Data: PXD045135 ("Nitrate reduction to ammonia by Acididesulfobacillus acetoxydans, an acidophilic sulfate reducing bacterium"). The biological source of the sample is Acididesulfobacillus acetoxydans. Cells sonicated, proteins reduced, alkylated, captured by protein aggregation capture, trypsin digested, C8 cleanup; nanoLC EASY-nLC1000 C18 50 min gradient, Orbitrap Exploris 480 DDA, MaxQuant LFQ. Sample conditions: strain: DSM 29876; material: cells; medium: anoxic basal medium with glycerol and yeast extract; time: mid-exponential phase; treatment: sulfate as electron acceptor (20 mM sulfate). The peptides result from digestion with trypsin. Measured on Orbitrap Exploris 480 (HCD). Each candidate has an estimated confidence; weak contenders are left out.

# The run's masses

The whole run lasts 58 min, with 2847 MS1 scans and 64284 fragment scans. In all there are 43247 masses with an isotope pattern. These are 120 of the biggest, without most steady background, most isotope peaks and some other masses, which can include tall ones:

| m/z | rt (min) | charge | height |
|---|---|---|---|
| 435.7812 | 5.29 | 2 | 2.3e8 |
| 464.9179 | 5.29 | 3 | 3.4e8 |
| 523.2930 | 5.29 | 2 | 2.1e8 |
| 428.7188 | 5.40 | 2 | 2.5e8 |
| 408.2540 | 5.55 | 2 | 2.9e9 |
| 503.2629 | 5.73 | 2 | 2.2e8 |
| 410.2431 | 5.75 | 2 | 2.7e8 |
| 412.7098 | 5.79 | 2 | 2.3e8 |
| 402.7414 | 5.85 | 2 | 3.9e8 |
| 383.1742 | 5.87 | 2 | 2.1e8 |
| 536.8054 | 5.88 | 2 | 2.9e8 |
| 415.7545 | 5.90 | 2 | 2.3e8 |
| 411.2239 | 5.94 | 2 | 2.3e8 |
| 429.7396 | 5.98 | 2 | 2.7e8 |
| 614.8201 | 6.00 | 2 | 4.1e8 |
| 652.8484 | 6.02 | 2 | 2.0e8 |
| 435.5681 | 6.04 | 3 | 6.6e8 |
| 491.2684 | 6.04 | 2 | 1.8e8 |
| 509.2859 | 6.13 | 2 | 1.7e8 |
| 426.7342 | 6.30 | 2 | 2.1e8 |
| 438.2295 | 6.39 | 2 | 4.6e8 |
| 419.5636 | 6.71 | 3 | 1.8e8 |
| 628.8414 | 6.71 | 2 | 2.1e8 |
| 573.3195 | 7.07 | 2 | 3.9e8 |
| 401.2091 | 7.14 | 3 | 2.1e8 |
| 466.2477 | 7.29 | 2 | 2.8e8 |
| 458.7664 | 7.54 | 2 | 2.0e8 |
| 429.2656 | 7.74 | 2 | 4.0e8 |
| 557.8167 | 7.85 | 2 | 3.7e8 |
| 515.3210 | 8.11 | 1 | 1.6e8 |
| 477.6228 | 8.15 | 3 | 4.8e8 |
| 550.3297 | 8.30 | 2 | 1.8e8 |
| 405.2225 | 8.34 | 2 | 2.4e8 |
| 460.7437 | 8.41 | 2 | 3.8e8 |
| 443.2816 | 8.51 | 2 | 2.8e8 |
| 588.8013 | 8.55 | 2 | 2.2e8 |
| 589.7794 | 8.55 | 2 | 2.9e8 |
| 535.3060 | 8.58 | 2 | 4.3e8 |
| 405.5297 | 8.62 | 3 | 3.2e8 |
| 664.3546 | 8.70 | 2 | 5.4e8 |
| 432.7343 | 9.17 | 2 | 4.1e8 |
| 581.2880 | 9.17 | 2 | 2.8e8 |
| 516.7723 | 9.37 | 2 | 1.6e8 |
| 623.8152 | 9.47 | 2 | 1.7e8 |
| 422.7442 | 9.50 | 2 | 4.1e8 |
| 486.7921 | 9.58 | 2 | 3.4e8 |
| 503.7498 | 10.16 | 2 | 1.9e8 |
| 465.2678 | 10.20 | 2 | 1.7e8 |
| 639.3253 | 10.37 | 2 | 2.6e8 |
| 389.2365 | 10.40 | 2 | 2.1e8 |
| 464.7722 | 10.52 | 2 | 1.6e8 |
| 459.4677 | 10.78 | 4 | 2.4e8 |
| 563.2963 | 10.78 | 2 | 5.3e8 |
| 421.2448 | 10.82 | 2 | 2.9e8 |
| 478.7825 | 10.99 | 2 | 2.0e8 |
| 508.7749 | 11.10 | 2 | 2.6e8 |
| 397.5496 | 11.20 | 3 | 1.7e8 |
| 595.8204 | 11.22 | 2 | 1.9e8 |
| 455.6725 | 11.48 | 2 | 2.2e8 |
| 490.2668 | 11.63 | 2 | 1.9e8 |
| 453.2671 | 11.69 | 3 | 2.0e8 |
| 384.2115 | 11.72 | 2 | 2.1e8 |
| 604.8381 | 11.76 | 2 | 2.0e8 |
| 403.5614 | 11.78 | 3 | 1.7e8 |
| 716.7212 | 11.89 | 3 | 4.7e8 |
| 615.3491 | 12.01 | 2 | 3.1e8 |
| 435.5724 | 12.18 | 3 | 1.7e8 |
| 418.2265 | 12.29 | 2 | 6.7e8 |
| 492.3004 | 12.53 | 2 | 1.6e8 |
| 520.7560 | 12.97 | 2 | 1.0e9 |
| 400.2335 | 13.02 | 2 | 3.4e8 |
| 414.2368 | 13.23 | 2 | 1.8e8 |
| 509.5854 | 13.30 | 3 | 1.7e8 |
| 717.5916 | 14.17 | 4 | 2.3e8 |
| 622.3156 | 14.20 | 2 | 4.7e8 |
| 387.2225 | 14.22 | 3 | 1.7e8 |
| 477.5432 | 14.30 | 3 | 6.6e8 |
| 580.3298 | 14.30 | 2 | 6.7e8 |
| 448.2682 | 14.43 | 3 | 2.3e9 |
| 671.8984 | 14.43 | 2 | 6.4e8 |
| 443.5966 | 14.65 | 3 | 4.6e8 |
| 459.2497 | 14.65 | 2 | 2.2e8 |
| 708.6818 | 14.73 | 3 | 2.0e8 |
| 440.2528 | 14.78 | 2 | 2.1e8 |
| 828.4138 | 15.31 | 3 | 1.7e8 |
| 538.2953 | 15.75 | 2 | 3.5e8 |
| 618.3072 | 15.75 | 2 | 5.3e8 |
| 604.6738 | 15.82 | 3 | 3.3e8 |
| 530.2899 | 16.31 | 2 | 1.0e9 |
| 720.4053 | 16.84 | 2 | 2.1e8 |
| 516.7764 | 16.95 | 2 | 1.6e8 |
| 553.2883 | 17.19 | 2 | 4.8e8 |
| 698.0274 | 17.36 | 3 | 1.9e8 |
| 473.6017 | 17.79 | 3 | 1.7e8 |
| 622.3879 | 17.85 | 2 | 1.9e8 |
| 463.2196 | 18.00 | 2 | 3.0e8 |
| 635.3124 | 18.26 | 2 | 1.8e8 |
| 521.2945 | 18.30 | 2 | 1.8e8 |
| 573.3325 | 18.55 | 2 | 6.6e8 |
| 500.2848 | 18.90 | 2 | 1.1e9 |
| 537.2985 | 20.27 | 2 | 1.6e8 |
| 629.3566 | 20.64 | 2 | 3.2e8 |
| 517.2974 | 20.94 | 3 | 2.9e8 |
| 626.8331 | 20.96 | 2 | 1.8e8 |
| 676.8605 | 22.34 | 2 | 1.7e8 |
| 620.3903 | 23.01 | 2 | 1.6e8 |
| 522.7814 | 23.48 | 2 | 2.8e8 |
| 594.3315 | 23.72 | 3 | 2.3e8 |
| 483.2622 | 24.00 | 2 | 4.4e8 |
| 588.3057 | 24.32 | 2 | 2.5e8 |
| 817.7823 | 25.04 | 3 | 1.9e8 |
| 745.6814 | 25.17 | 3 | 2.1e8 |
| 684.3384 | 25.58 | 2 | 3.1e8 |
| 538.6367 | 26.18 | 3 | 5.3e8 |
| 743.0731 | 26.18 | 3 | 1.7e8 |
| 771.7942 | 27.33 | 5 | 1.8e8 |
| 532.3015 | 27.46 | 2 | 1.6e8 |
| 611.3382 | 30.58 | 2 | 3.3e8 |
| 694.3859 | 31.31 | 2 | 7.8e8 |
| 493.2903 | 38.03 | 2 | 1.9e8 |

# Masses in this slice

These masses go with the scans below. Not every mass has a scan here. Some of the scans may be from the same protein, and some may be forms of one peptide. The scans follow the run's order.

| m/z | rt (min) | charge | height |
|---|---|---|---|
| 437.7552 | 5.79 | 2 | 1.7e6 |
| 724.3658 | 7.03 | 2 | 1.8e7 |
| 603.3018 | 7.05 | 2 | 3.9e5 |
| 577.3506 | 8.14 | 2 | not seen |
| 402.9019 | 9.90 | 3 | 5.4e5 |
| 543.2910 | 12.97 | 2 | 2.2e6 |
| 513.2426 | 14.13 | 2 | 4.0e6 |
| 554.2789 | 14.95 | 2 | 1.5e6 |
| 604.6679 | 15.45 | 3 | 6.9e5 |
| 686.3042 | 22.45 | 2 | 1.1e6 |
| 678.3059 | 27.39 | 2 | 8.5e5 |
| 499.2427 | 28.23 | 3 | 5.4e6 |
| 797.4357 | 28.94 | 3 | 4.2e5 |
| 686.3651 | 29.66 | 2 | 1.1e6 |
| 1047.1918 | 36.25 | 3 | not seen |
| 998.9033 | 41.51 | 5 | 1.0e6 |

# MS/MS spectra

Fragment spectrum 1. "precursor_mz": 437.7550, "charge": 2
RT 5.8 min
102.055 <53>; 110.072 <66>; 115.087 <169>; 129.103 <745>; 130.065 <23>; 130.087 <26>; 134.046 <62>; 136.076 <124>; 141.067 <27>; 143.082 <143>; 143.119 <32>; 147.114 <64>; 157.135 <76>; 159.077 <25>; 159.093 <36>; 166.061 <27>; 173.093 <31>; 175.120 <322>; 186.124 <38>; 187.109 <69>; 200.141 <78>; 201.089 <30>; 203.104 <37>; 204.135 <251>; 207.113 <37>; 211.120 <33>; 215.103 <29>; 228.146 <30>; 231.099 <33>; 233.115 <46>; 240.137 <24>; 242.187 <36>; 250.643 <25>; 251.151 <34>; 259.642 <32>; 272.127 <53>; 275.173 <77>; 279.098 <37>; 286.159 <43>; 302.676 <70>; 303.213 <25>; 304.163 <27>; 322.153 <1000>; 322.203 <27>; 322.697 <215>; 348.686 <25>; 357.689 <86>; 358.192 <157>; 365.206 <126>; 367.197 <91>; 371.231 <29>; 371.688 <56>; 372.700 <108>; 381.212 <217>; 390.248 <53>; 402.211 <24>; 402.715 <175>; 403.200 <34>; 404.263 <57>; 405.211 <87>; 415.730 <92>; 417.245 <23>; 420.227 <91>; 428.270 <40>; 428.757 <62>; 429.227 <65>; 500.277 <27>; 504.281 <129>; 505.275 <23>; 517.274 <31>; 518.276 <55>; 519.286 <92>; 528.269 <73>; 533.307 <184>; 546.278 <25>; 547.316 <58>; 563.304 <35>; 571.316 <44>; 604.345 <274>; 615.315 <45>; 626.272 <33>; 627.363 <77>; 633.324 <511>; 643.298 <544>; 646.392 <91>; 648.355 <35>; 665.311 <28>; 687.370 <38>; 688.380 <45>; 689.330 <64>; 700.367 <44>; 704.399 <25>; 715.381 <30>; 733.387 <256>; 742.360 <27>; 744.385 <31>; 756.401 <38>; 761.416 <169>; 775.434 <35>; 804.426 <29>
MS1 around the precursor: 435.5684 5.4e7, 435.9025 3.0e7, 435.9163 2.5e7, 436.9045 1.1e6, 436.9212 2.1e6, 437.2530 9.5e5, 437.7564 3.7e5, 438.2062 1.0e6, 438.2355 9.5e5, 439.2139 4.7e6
Ion assignments: 175.120 y1 +R | 304.163 y2 +E | 417.245 y3 +I | 504.281 y4 +S | 633.324 y5 +E | 761.416 y6 +K | 381.212 y6^2 | 242.187 b2 +IK | 371.231 b3 +E | 615.315 y5-H2O | 744.385 y6-NH3 | 372.700 y6-NH3^2 | 102.055 imm(E)
Best candidate: IKESIER
How sure: 0.98
Protein: FCD domain protein (DEACI_0475, A0A8S0XD87)
Apparently also in the isolation window: ANNHVEIKTER (3+), giving 405.211 y3 | 533.307 y4 | 646.392 y5 | 775.434 y6

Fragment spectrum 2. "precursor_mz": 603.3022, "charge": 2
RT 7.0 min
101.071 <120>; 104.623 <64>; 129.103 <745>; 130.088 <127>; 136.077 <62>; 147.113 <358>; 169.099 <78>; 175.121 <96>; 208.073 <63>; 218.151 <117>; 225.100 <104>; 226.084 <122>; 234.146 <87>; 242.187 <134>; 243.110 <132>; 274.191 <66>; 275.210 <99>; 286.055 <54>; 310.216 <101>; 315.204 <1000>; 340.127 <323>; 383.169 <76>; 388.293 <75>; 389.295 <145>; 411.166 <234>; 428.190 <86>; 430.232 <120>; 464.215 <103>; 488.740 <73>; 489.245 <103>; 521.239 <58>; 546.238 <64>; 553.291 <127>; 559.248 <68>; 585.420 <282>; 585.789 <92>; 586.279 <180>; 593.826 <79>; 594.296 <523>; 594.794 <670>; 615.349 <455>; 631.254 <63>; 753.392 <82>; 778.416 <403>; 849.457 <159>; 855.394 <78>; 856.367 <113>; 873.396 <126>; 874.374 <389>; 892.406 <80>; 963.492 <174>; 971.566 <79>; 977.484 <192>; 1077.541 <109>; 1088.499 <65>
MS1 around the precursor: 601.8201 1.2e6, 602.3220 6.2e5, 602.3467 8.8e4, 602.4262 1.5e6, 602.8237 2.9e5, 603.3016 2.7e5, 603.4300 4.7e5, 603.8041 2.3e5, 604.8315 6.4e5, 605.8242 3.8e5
Ion assignments: 147.113 y1 +K | 218.151 y2 +A | 315.204 y3 +P | 430.232 y4 +D | 615.349 y6 +GK | 778.416 y7 +Y | 849.457 y8 +A | 963.492 y9 +N | 1077.541 y10 +N | 243.110 b2 +QN | 428.190 b4 +NA | 129.103 y1-H2O | 130.088 y1-NH3 | 225.100 b2-H2O | 226.084 b2-NH3 | 340.127 b3-NH3 | 411.166 b4-NH3 | 631.254 b6-NH3 | 873.396 b8-H2O | 874.374 b8-NH3 | 521.239 b10-H2O^2 | 101.071 a1 | 594.296 prec-H2O^2 | 594.794 prec-NH3^2 | 169.099 int(PA) | 464.215 int(YGKD) | 136.077 imm(Y)
Best candidate: QNNAYGKDPAK
How sure: 0.99
Protein: Oligopeptide-binding protein AppA (DEACI_0156, A0A8S0X2W0)

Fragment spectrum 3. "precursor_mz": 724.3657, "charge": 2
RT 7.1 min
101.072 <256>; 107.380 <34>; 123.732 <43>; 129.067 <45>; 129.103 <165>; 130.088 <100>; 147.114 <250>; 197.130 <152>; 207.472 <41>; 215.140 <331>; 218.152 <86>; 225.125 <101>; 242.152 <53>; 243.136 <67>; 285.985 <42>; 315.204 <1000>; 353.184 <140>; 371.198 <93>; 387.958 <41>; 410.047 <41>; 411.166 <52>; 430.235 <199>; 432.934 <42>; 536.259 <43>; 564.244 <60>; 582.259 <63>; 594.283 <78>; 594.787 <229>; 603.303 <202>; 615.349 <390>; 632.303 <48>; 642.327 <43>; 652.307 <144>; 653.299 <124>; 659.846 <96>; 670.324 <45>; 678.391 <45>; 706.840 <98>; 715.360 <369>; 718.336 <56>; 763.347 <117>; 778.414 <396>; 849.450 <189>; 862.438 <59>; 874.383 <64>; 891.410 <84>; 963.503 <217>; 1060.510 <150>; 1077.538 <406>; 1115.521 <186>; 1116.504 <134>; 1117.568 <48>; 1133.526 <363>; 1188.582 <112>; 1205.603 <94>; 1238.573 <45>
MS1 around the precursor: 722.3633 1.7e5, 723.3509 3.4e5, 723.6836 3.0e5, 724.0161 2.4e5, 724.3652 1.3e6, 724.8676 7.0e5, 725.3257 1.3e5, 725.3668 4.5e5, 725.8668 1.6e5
Against scan 2, the neutral mass is about 242.13 Da heavier. The two peak together, so the shorter may have broken off the longer in the ion source. Recurring here: that scan's y2, y3, y4, y6, y7, y8, y9 and y10. Shifted by that mass: that scan's b4 to 670.324 (b6 here).
Ion assignments: 147.114 y1 +K | 218.152 y2 +A | 315.204 y3 +P | 430.235 y4 +D | 615.349 y6 +GK | 778.414 y7 +Y | 849.450 y8 +A | 963.503 y9 +N | 1077.538 y10 +N | 1205.603 y11 +Q | 603.303 y11^2 | 659.846 y12^2 +L | 243.136 b2 +EL | 371.198 b3 +Q | 670.324 b6 +NNA | 1133.526 b10 | 129.103 y1-H2O | 130.088 y1-NH3 | 1060.510 y10-NH3 | 1188.582 y11-NH3 | 594.787 y11-NH3^2 | 225.125 b2-H2O | 353.184 b3-H2O | 582.259 b5-NH3 | 652.307 b6-H2O | 653.299 b6-NH3 | 1115.521 b10-H2O | 1116.504 b10-NH3 | 215.140 a2 | 642.327 a6 | 715.360 prec-H2O^2 | 242.152 int(LQ) | 101.072 imm(Q)
Best candidate: ELQNNAYGKDPAK
How sure: 0.99
Protein: Oligopeptide-binding protein AppA (DEACI_0156, A0A8S0X2W0)

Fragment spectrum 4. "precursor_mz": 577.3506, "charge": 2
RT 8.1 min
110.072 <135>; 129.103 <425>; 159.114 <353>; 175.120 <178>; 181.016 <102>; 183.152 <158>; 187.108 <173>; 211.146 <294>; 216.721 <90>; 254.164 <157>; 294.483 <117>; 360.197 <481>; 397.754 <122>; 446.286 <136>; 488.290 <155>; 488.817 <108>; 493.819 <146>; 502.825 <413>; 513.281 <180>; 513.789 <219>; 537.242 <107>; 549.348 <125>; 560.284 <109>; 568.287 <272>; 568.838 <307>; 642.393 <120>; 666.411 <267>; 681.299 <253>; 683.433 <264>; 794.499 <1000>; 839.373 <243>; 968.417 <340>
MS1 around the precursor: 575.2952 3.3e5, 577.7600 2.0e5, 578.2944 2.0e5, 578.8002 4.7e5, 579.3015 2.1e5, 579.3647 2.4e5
Ion assignments: 360.197 y3 +PLM | 488.290 y4 +K | 666.411 b7 | 794.499 b8 +K | 397.754 b8^2 | 446.286 b9^2 +P | 502.825 b10^2 +L | 493.819 b10-H2O^2 | 568.838 prec-NH3^2 | 183.152 int(PL-CO) | 211.146 int(PL)
Best candidate: RAGVPGKKPLM
How sure: 0.90
Protein: Ribosomal RNA small subunit methyltransferase G (rsmG, A0A8S0Y1Q6)

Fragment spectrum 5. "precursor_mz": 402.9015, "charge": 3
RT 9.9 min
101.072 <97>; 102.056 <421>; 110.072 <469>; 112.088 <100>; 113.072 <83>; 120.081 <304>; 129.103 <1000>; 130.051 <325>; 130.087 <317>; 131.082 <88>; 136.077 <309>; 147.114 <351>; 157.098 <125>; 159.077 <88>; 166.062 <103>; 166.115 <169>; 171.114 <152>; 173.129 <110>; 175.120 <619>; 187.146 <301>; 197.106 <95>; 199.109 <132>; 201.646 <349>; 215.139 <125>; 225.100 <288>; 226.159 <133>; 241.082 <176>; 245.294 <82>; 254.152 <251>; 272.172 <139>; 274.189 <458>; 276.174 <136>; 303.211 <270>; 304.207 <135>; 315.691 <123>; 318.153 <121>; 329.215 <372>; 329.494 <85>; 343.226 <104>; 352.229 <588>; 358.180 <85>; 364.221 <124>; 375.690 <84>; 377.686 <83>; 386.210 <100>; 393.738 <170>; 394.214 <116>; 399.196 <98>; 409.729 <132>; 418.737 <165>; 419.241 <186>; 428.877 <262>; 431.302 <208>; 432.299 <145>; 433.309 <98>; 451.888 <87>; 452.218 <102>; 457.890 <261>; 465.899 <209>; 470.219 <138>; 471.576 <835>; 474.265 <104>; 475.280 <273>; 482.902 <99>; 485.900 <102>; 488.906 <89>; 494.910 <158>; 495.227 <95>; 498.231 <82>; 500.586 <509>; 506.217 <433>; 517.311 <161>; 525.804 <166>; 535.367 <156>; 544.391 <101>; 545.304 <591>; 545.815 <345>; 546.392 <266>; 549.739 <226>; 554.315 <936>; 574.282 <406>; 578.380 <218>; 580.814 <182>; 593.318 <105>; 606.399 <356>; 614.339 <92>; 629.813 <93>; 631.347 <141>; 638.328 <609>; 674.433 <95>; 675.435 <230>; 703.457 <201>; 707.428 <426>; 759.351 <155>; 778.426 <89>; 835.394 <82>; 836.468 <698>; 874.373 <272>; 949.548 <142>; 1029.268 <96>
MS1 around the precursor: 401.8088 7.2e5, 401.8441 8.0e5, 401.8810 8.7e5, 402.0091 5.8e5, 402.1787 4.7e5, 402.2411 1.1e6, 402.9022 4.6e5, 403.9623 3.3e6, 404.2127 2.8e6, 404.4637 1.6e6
Ion assignments: 175.120 y1 +R | 578.380 y4 +FKK | 707.428 y5 +E | 836.468 y6 +E | 418.737 y6^2 | 949.548 y7 +I | 475.280 y7^2 | 525.804 y8^2 +T | 554.315 y9^2 +G | 157.098 b2 +VG | 409.729 y6-H2O^2 | 545.304 y9-H2O^2 | 129.103 a2 | 102.056 imm(E) | 112.088 imm(R-NH3) | 120.081 imm(F)
Best candidate: VGTIEEFKKR
How sure: 0.99
Protein: TIGR02677 family protein (DEACI_0469, A0A8S0W367)

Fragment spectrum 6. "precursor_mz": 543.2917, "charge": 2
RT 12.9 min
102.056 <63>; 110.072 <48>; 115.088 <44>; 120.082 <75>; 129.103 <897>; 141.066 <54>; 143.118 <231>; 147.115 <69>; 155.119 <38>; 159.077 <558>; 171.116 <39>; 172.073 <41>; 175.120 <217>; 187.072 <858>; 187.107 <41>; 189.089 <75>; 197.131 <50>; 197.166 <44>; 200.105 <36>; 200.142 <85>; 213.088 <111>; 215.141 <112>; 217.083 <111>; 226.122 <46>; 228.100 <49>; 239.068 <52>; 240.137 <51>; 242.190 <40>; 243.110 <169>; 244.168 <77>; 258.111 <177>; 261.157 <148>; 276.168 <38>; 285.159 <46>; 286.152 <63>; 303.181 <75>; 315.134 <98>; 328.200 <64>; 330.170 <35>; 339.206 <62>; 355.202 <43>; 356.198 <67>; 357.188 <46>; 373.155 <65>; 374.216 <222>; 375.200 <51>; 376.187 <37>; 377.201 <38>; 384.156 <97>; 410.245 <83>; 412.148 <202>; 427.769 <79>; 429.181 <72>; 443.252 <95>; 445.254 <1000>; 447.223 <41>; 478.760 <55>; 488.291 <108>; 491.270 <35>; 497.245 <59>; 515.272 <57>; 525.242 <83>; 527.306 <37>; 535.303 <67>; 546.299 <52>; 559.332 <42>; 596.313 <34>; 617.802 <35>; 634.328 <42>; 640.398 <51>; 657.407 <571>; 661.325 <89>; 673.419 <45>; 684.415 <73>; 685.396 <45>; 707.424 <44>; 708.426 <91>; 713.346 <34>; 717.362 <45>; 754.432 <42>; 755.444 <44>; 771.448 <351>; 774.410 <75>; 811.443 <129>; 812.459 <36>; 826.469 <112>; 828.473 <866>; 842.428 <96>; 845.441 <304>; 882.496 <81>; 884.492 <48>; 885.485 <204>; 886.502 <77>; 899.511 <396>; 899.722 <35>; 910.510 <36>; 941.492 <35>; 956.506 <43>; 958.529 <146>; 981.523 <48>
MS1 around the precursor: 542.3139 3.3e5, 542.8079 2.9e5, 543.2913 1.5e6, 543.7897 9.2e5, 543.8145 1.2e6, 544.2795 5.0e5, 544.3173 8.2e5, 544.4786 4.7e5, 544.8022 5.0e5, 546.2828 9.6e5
Ion assignments: 175.120 y1 +R | 303.181 y2 +Q | 374.216 y3 +A | 445.254 y4 +A | 657.407 y6 +LV | 771.448 y7 +N | 828.473 y8 +G | 899.511 y9 +A | 187.072 b2 +DA | 258.111 b3 +A | 315.134 b4 +G | 286.152 y2-NH3 | 357.188 y3-NH3 | 754.432 y7-NH3 | 811.443 y8-NH3 | 412.148 b5-NH3 | 159.077 a2 | 172.073 int(GN) | 200.105 int(AQ) | 243.110 int(AGN) | 285.159 int(GNL)
Best candidate: DAAGNLVAAQR
How sure: 0.99
Protein: Collagen triple helix repeat protein (DEACI_2330, A0ABP1XGI7)
Apparently also in the isolation window: KLALDVADNK (2+), giving 147.115 y1 | 242.190 b2 | 261.157 y2 | 376.187 y3 | 447.223 y4 | 826.469 b8 | 845.441 y8 | 958.529 y9

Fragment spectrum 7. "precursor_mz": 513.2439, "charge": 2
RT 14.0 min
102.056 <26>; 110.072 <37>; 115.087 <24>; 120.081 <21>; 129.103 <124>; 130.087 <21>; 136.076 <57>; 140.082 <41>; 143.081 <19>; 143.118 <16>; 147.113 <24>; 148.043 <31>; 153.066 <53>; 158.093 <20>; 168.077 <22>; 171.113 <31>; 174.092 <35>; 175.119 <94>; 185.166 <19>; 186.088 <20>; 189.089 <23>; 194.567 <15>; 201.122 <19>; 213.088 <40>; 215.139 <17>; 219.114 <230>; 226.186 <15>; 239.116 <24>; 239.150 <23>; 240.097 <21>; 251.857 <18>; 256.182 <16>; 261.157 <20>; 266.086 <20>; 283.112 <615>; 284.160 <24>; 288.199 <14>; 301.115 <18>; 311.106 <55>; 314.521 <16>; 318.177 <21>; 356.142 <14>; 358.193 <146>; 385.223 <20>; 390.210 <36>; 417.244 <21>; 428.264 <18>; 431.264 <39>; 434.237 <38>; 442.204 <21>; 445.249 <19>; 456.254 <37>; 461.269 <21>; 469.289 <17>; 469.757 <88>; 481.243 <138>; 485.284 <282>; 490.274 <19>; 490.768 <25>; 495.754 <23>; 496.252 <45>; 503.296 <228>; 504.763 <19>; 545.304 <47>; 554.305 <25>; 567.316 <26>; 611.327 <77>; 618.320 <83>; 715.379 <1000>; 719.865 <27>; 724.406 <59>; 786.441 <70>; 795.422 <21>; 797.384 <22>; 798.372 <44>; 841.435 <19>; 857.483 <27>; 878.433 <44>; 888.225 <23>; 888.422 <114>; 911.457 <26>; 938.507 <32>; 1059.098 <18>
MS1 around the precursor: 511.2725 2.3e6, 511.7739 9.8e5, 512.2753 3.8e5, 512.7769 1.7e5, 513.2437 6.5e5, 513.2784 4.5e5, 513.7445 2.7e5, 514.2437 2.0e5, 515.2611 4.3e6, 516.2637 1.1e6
Ion assignments: 175.119 y1 +R | 390.210 y3 +SQ | 503.296 y4 +L | 618.320 y5 +D | 715.379 y6 +P | 358.193 y6^2 | 878.433 y7 +Y | 311.106 b2 +M[+15.9949]Y | 158.093 y1-NH3 | 485.284 y4-H2O | 283.112 a2 | 481.243 prec-CH4SO^2 | 201.122 int(LS) | 213.088 int(PD) | 136.076 imm(Y)
Best candidate: M[+15.9949]YPDLSQR
How sure: 0.99
Protein: LexA repressor (lexA, A0A8S0WPI3)

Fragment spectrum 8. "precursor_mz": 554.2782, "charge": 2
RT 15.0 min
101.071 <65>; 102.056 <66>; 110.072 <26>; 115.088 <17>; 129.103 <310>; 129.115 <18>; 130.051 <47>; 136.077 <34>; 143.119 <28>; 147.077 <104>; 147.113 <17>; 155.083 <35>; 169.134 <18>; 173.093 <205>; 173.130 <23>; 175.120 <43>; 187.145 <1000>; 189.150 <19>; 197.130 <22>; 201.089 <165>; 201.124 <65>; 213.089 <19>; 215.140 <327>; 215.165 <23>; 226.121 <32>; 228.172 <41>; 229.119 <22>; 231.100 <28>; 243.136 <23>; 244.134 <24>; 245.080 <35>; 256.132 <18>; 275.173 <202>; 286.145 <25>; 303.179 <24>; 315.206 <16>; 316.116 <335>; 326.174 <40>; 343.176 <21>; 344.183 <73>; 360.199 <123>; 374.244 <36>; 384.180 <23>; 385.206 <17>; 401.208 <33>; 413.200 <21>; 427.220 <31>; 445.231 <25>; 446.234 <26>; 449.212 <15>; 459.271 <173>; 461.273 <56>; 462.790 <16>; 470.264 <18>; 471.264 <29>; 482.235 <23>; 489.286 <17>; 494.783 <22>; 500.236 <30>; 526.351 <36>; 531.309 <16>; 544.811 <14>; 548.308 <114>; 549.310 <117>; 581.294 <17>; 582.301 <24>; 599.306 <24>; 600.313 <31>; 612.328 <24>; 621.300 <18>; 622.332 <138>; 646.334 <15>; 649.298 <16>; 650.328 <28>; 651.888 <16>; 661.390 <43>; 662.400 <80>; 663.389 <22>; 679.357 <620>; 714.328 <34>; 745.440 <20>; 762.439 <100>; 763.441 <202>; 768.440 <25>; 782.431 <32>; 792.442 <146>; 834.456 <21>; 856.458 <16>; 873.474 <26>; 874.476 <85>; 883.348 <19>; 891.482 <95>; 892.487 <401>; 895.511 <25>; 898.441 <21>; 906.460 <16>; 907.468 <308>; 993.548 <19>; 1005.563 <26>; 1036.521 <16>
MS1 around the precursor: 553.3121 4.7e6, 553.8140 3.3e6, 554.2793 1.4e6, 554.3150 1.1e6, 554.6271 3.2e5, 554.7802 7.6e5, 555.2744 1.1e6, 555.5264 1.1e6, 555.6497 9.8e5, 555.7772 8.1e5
Ion assignments: 175.120 y1 +R | 303.179 y3 +GA | 360.199 y4 +G | 459.271 y5 +V | 622.332 y6 +Y | 679.357 y7 +G | 792.442 y8 +L | 907.468 y9 +D | 1036.521 y10 +E | 201.089 b2 +AE | 316.116 b3 +D | 343.176 y4-NH3 | 445.231 y9-H2O^2 | 173.093 a2 | 102.056 imm(E) | 129.115 imm(R) | 136.077 imm(Y)
Best candidate: AEDLGYVGGAR
How sure: 0.99
Protein: Ribosomal RNA small subunit methyltransferase G (rsmG, A0A8S0Y1Q6)
Apparently also in the isolation window: TLETLSSVKQ (2+), giving 147.077 y1 | 215.140 b2 | 275.173 y2 | 344.183 b3 | 374.244 y3 | 461.273 y4 | 548.308 y5 | 661.390 y6 | 762.439 y7 | 891.482 y8

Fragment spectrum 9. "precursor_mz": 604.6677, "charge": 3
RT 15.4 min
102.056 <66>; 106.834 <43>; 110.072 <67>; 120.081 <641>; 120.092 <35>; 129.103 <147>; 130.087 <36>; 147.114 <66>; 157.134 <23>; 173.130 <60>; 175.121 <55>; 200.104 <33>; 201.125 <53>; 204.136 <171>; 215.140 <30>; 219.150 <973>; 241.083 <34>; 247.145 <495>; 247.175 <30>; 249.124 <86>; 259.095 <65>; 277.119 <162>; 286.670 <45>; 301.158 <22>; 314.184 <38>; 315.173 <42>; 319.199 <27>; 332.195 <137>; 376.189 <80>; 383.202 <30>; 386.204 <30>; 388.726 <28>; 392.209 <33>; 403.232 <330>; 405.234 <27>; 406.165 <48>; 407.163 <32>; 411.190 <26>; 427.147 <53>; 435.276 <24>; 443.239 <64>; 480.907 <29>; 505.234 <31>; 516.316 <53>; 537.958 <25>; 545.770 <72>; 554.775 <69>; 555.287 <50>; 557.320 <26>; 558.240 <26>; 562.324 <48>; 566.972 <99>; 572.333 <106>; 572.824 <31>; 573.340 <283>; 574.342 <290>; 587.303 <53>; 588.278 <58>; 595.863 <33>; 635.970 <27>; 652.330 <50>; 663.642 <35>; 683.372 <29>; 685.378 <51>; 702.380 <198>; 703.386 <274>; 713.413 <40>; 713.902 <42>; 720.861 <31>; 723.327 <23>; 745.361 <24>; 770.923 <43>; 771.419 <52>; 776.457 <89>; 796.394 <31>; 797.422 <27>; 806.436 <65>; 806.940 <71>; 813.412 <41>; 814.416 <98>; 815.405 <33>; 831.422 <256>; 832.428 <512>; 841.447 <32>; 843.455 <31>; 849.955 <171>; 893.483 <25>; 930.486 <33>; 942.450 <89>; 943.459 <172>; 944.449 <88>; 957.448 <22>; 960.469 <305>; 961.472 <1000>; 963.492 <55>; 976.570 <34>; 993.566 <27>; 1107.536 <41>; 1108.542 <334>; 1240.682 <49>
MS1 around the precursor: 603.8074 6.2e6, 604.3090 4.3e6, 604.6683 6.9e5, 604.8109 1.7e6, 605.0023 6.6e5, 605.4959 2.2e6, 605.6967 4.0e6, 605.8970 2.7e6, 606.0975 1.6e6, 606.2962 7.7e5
Ion assignments: 147.114 y1 +K | 319.199 y3 +TA | 562.324 y5 +KD | 776.457 y7 +TL | 388.726 y7^2 | 976.570 y9 +TV | 1240.682 y11 +TY | 713.413 y13^2 +GK | 770.923 y14^2 +D | 806.436 y15^2 +A | 537.958 y15^3 | 849.955 y16^2 +S | 566.972 y16^3 | 201.125 b2 +IS | 129.103 y1-H2O | 130.087 y1-NH3 | 797.422 y15-H2O^2 | 841.447 y16-NH3^2 | 555.287 b6-NH3 | 173.130 a2 | 771.419 y14^2+i | 806.940 y15^2+i
Best candidate: ISADGKTYTVTLKDTAK
How sure: 0.90
Protein: Oligopeptide-binding protein AppA (DEACI_0156, A0A8S0X2W0)
Apparently also in the isolation window: VFEEEGIAQGK (2+), giving 204.136 y2 | 247.145 b2 | 332.195 y3 | 376.189 b3 | 403.232 y4 | 505.234 b4 | 516.316 y5 | 573.340 y6 | 702.380 y7 | 831.422 y8 | 960.469 y9 | 1107.536 y10

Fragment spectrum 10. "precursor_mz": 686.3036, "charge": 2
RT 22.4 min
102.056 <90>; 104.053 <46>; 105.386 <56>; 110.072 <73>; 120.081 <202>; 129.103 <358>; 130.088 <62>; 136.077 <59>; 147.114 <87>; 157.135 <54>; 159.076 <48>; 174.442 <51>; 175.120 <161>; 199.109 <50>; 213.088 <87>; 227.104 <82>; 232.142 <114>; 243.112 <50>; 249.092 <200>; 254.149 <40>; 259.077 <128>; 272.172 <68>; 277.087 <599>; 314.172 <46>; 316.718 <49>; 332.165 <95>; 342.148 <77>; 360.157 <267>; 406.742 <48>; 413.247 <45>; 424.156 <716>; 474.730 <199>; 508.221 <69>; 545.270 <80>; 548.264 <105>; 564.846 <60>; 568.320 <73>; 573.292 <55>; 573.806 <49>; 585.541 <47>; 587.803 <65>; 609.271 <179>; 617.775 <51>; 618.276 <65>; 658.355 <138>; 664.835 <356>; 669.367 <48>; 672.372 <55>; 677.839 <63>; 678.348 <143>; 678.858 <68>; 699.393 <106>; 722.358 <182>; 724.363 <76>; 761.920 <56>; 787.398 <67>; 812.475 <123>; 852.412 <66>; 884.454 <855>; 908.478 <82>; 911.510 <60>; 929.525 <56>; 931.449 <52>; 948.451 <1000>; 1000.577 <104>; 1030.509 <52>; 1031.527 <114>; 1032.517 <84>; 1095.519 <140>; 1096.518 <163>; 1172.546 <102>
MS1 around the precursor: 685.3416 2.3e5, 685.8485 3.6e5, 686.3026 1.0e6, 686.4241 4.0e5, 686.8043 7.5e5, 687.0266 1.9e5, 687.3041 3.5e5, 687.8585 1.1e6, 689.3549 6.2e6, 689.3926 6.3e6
Ion assignments: 175.120 y1 +R | 232.142 y2 +G | 508.221 y4 +EM[+15.9949] | 609.271 y5 +T | 722.358 y6 +L | 948.451 y8 +PE | 474.730 y8^2 | 1095.519 y9 +F | 548.264 y9^2 | 277.087 b2 +M[+15.9949]E | 424.156 b3 +F | 545.270 y5-CH4SO | 658.355 y6-CH4SO | 787.398 y7-CH4SO | 884.454 y8-CH4SO | 1031.527 y9-CH4SO | 213.088 b2-CH4SO | 259.077 b2-H2O | 360.157 b3-CH4SO | 249.092 a2 | 199.109 int(PE-CO) | 227.104 int(PE) | 102.056 imm(E) | 104.053 imm(M) | 120.081 imm(F) | 1096.518 y9+i
Best candidate: M[+15.9949]EFPELTEM[+15.9949]GR
How sure: 0.99
Protein: Gamma-glutamyl phosphate reductase (proA, A0A8S0WG84)

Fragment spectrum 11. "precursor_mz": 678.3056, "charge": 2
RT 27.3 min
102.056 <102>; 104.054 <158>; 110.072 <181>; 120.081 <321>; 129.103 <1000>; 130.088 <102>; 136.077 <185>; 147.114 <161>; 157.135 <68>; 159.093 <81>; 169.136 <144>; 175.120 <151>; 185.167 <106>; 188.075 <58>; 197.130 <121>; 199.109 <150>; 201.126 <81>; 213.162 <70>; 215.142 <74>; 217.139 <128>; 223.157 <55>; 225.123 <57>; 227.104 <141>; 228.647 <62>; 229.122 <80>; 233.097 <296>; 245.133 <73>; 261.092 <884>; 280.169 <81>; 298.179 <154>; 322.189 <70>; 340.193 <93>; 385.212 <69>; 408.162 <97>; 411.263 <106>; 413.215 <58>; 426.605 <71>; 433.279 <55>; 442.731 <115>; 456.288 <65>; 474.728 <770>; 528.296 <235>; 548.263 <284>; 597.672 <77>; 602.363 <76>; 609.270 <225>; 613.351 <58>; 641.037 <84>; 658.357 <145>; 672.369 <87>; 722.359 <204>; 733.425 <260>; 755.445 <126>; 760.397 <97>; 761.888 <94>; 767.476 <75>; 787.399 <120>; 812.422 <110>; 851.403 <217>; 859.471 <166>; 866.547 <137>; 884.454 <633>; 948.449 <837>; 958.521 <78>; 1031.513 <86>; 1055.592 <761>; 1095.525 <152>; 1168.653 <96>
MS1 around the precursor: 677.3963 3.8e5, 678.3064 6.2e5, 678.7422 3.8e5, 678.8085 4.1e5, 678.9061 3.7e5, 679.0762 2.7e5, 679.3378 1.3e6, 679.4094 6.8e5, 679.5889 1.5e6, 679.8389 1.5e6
Relative to scan 10, this peptide measures about 16.00 Da lighter. The peaks in common include that scan's y1, y5, y6, y8, y8^2, y9 and y9^2. Shifted by that mass: that scan's b2 to 261.092, b3 to 408.162.
Ion assignments: 175.120 y1 +R | 609.270 y5 | 722.359 y6 +L | 851.403 y7 +E | 948.449 y8 +P | 474.728 y8^2 | 1095.525 y9 +F | 548.263 y9^2 | 261.092 b2 +ME | 408.162 b3 +F | 658.357 y6-CH4SO | 787.399 y7-CH4SO | 884.454 y8-CH4SO | 442.731 y8-CH4SO^2 | 233.097 a2 | 102.056 imm(E) | 104.054 imm(M) | 120.081 imm(F)
Best candidate: MEFPELTEM[+15.9949]GR
How sure: 0.99
Protein: Gamma-glutamyl phosphate reductase (proA, A0A8S0WG84)
Apparently also in the isolation window: IKDIVPTVLPVVEAQEKR (3+), giving 760.397 y6 | 767.476 b7 | 859.471 y7 | 1055.592 y9

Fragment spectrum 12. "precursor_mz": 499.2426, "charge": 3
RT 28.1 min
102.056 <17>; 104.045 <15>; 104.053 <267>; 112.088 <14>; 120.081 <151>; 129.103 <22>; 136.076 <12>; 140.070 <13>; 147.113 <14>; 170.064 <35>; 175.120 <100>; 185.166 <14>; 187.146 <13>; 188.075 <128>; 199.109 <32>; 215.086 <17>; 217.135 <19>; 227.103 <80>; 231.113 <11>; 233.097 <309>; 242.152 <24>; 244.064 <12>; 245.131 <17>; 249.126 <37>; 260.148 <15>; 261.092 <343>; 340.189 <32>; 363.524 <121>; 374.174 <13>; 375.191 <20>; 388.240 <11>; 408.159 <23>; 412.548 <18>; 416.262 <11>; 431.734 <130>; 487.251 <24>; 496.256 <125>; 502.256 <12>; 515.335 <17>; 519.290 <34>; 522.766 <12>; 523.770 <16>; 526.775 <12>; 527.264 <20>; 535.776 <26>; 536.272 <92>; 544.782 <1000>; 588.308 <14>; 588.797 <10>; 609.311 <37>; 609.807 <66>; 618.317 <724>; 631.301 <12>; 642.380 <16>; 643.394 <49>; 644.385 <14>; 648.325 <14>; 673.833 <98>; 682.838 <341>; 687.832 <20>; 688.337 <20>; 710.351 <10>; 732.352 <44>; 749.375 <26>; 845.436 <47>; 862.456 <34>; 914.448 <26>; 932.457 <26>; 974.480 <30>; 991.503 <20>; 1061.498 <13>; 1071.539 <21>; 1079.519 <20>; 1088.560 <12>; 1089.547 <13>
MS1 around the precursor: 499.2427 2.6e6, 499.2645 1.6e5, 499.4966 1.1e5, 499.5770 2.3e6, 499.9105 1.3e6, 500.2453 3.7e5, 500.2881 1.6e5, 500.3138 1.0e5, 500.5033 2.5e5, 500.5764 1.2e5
Relative to scan 11, this peptide measures about 140.11 Da heavier. The peaks in common include scan 11's b2, b3 and y1. Shifted by that mass, divided by the ion's charge: scan 11's y5 to 749.375 (y6 here), y6 to 862.456 (y7 here), y7 to 991.503 (y8 here), y8 to 1088.560 (y9 here), y8^2 to 544.782 (y9^2 here).
Ion assignments: 175.120 y1 +R | 388.240 y3 +GR | 519.290 y4 +M | 260.148 y4^2 | 648.325 y5 +E | 749.375 y6 +T | 375.191 y6^2 | 862.456 y7 +L | 431.734 y7^2 | 991.503 y8 +E | 496.256 y8^2 | 1088.560 y9 +P | 544.782 y9^2 | 363.524 y9^3 | 618.317 y10^2 +F | 412.548 y10^3 | 682.838 y11^2 +E | 261.092 b2 +ME | 408.159 b3 +F | 502.256 y4-NH3 | 631.301 y5-NH3 | 732.352 y6-NH3 | 845.436 y7-NH3 | 974.480 y8-NH3 | 487.251 y8-H2O^2 | 1071.539 y9-NH3 | 535.776 y9-H2O^2 | 536.272 y9-NH3^2 | 609.311 y10-H2O^2 | 609.807 y10-NH3^2 | 673.833 y11-H2O^2 | 233.097 a2 | 199.109 int(PE-CO) | 217.135 int(FP-CO) | 227.103 int(PE) | 245.131 int(FP) | 340.189 int(PEL) | 374.174 int(EFP) | 102.056 imm(E) | 104.053 imm(M) | 112.088 imm(R-NH3) | 120.081 imm(F)
Best candidate: MEFPELTEMGRR
How sure: 0.99
Protein: Gamma-glutamyl phosphate reductase (proA, A0A8S0WG84)

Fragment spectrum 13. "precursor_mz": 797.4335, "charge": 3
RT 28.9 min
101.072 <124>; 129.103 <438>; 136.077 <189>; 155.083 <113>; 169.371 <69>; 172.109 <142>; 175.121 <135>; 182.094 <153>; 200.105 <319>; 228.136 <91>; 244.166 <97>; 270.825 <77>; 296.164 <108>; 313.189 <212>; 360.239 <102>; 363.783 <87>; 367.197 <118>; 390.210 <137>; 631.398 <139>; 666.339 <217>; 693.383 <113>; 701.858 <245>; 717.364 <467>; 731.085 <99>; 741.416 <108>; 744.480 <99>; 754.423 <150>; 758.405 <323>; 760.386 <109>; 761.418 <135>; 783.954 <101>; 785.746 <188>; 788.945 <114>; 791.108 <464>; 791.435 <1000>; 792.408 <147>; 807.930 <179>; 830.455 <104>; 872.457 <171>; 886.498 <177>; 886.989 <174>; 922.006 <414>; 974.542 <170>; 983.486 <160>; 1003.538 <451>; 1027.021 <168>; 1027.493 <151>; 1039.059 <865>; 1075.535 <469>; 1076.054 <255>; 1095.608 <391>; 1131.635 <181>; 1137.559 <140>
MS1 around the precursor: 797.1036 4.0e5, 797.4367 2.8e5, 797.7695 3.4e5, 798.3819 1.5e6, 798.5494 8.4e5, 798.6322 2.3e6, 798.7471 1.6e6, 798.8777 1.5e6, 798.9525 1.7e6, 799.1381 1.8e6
Ion assignments: 175.121 y1 +R | 390.210 y4 +GTG | 631.398 y6 +LK | 744.480 y7 +I | 886.498 y16^2 | 922.006 y17^2 +A | 1003.538 y18^2 +Y | 1039.059 y19^2 +A | 1095.608 y20^2 +I | 754.423 y21^3 +A | 200.105 b2 +QA | 313.189 b3 +I | 182.094 b2-H2O | 296.164 b3-NH3 | 367.197 b4-NH3 | 101.072 a1 | 172.109 a2 | 791.108 prec-H2O^3 | 791.435 prec-NH3^3 | 228.136 int(LN) | 136.077 imm(Y)
Best candidate: QAIAYALNRQGMVNDILKGTGR with an M+1 precursor
How sure: 0.90
Protein: Oligopeptide-binding protein AppA (DEACI_0156, A0A8S0X2W0)

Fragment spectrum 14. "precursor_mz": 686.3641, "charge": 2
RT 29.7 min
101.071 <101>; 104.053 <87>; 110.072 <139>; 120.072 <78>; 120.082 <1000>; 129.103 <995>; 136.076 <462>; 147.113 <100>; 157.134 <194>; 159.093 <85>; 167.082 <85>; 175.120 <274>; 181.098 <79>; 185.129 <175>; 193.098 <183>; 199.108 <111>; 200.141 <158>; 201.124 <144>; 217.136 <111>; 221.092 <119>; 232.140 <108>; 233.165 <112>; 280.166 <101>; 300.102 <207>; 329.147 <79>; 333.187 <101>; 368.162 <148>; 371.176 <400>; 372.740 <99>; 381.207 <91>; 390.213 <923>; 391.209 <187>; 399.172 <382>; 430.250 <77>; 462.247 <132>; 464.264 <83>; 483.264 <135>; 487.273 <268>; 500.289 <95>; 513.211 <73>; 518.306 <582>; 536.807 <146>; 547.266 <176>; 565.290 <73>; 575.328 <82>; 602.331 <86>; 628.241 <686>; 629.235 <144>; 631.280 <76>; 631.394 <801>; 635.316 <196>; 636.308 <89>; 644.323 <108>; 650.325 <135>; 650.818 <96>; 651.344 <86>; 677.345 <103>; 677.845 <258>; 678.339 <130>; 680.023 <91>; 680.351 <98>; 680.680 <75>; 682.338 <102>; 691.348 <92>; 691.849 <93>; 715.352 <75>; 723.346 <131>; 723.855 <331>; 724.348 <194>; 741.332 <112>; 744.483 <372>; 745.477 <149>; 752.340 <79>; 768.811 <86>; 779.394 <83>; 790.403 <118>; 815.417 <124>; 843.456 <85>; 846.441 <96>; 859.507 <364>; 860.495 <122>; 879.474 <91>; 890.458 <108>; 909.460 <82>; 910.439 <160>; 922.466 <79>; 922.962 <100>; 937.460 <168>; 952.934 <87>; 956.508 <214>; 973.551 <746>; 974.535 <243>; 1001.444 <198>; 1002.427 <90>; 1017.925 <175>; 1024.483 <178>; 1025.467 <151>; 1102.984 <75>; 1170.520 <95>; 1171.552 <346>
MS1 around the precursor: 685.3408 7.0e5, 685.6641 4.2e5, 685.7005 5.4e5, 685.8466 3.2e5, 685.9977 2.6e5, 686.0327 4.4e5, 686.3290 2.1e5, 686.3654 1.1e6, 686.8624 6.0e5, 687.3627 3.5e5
Ion assignments: 175.120 y1 +R | 232.140 y2 +G | 333.187 y3 +T | 390.213 y4 +G | 518.306 y5 +K | 631.394 y6 +L | 744.483 y7 +I | 372.740 y7^2 | 859.507 y8 +D | 430.250 y8^2 | 973.551 y9 +N | 487.273 y9^2 | 536.807 y10^2 +V | 602.331 y11^2 +M | 300.102 b3 +[-17.0265]-QGM | 399.172 b4 +V | 513.211 b5 +N | 628.241 b6 +D | 741.332 b7 +I | 500.289 y5-H2O | 956.508 y9-NH3 | 371.176 a4 | 677.345 prec-H2O^2 | 677.845 prec-NH3^2 | 329.147 int(VND) | 101.071 imm(Q) | 104.053 imm(M)
Best candidate: [-17.0265]-QGMVNDILKGTGR
How sure: 0.99
Protein: Oligopeptide-binding protein AppA (DEACI_0156, A0A8S0X2W0)

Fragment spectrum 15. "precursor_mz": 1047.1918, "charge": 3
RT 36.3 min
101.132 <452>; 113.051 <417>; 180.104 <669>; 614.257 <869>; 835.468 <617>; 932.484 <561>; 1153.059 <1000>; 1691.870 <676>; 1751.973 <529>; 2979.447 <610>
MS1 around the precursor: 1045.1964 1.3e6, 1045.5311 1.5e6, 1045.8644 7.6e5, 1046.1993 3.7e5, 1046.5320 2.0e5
Ion assignments: 1691.870 y16 | 1153.059 y22^2 | 932.484 b8 | 614.257 int(PGSWAD)
Best candidate: IM[+15.9949]NSLFLPGSWADPGSAAVNYPYDPNKAK
How sure: 0.60
Not ruled out: another sequence or form (prob. 0.40)
Protein: Oligopeptide-binding protein AppA (DEACI_0156, A0A8S0X2W0), if the peptide is right

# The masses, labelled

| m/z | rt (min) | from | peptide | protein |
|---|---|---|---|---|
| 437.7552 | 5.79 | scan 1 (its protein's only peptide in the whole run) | IKESIER | FCD domain protein (A0A8S0XD87) (rests on one peptide) |
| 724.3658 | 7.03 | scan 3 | ELQNNAYGKDPAK | Oligopeptide-binding protein AppA (A0A8S0X2W0) |
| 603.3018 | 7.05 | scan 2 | QNNAYGKDPAK | Oligopeptide-binding protein AppA (A0A8S0X2W0) |
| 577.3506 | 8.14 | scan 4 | RAGVPGKKPLM | rsmG |
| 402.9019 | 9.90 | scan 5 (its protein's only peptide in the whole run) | VGTIEEFKKR | TIGR02677 family protein (A0A8S0W367) (rests on one peptide) |
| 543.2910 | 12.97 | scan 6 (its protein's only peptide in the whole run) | DAAGNLVAAQR | Collagen triple helix repeat protein (A0ABP1XGI7) (rests on one peptide) |
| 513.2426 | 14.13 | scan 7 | M[+15.9949]YPDLSQR | lexA |
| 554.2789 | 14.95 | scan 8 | AEDLGYVGGAR | rsmG |
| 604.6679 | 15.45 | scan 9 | ISADGKTYTVTLKDTAK | Oligopeptide-binding protein AppA (A0A8S0X2W0) |
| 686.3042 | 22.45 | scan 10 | M[+15.9949]EFPELTEM[+15.9949]GR | proA |
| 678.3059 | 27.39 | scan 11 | MEFPELTEM[+15.9949]GR | proA |
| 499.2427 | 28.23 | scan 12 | MEFPELTEMGRR | proA |
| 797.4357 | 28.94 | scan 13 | QAIAYALNRQGMVNDILKGTGR with an M+1 precursor | Oligopeptide-binding protein AppA (A0A8S0X2W0) |
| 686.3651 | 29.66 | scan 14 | [-17.0265]-QGMVNDILKGTGR | Oligopeptide-binding protein AppA (A0A8S0X2W0) |
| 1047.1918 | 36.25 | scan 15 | IM[+15.9949]NSLFLPGSWADPGSAAVNYPYDPNKAK (uncertain) | Oligopeptide-binding protein AppA (A0A8S0X2W0), if the peptide is right |
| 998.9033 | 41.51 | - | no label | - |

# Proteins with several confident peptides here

- Scans 2, 3, 9, 13 and 14: 5 peptides of Oligopeptide-binding protein AppA (DEACI_0156, A0A8S0X2W0). These scans cover residues 103-119, 197-209 and 321-342 of its 562 residues. Scan 15 may belong here too.
- Scans 4 and 8: 2 peptides of Ribosomal RNA small subunit methyltransferase G (rsmG, A0A8S0Y1Q6). These scans cover residues 129-139 and 229-239 of its 239 residues.
- Scans 10, 11 and 12: 2 peptides of Gamma-glutamyl phosphate reductase (proA, A0A8S0WG84). These scans cover residues 1-12 of its 415 residues.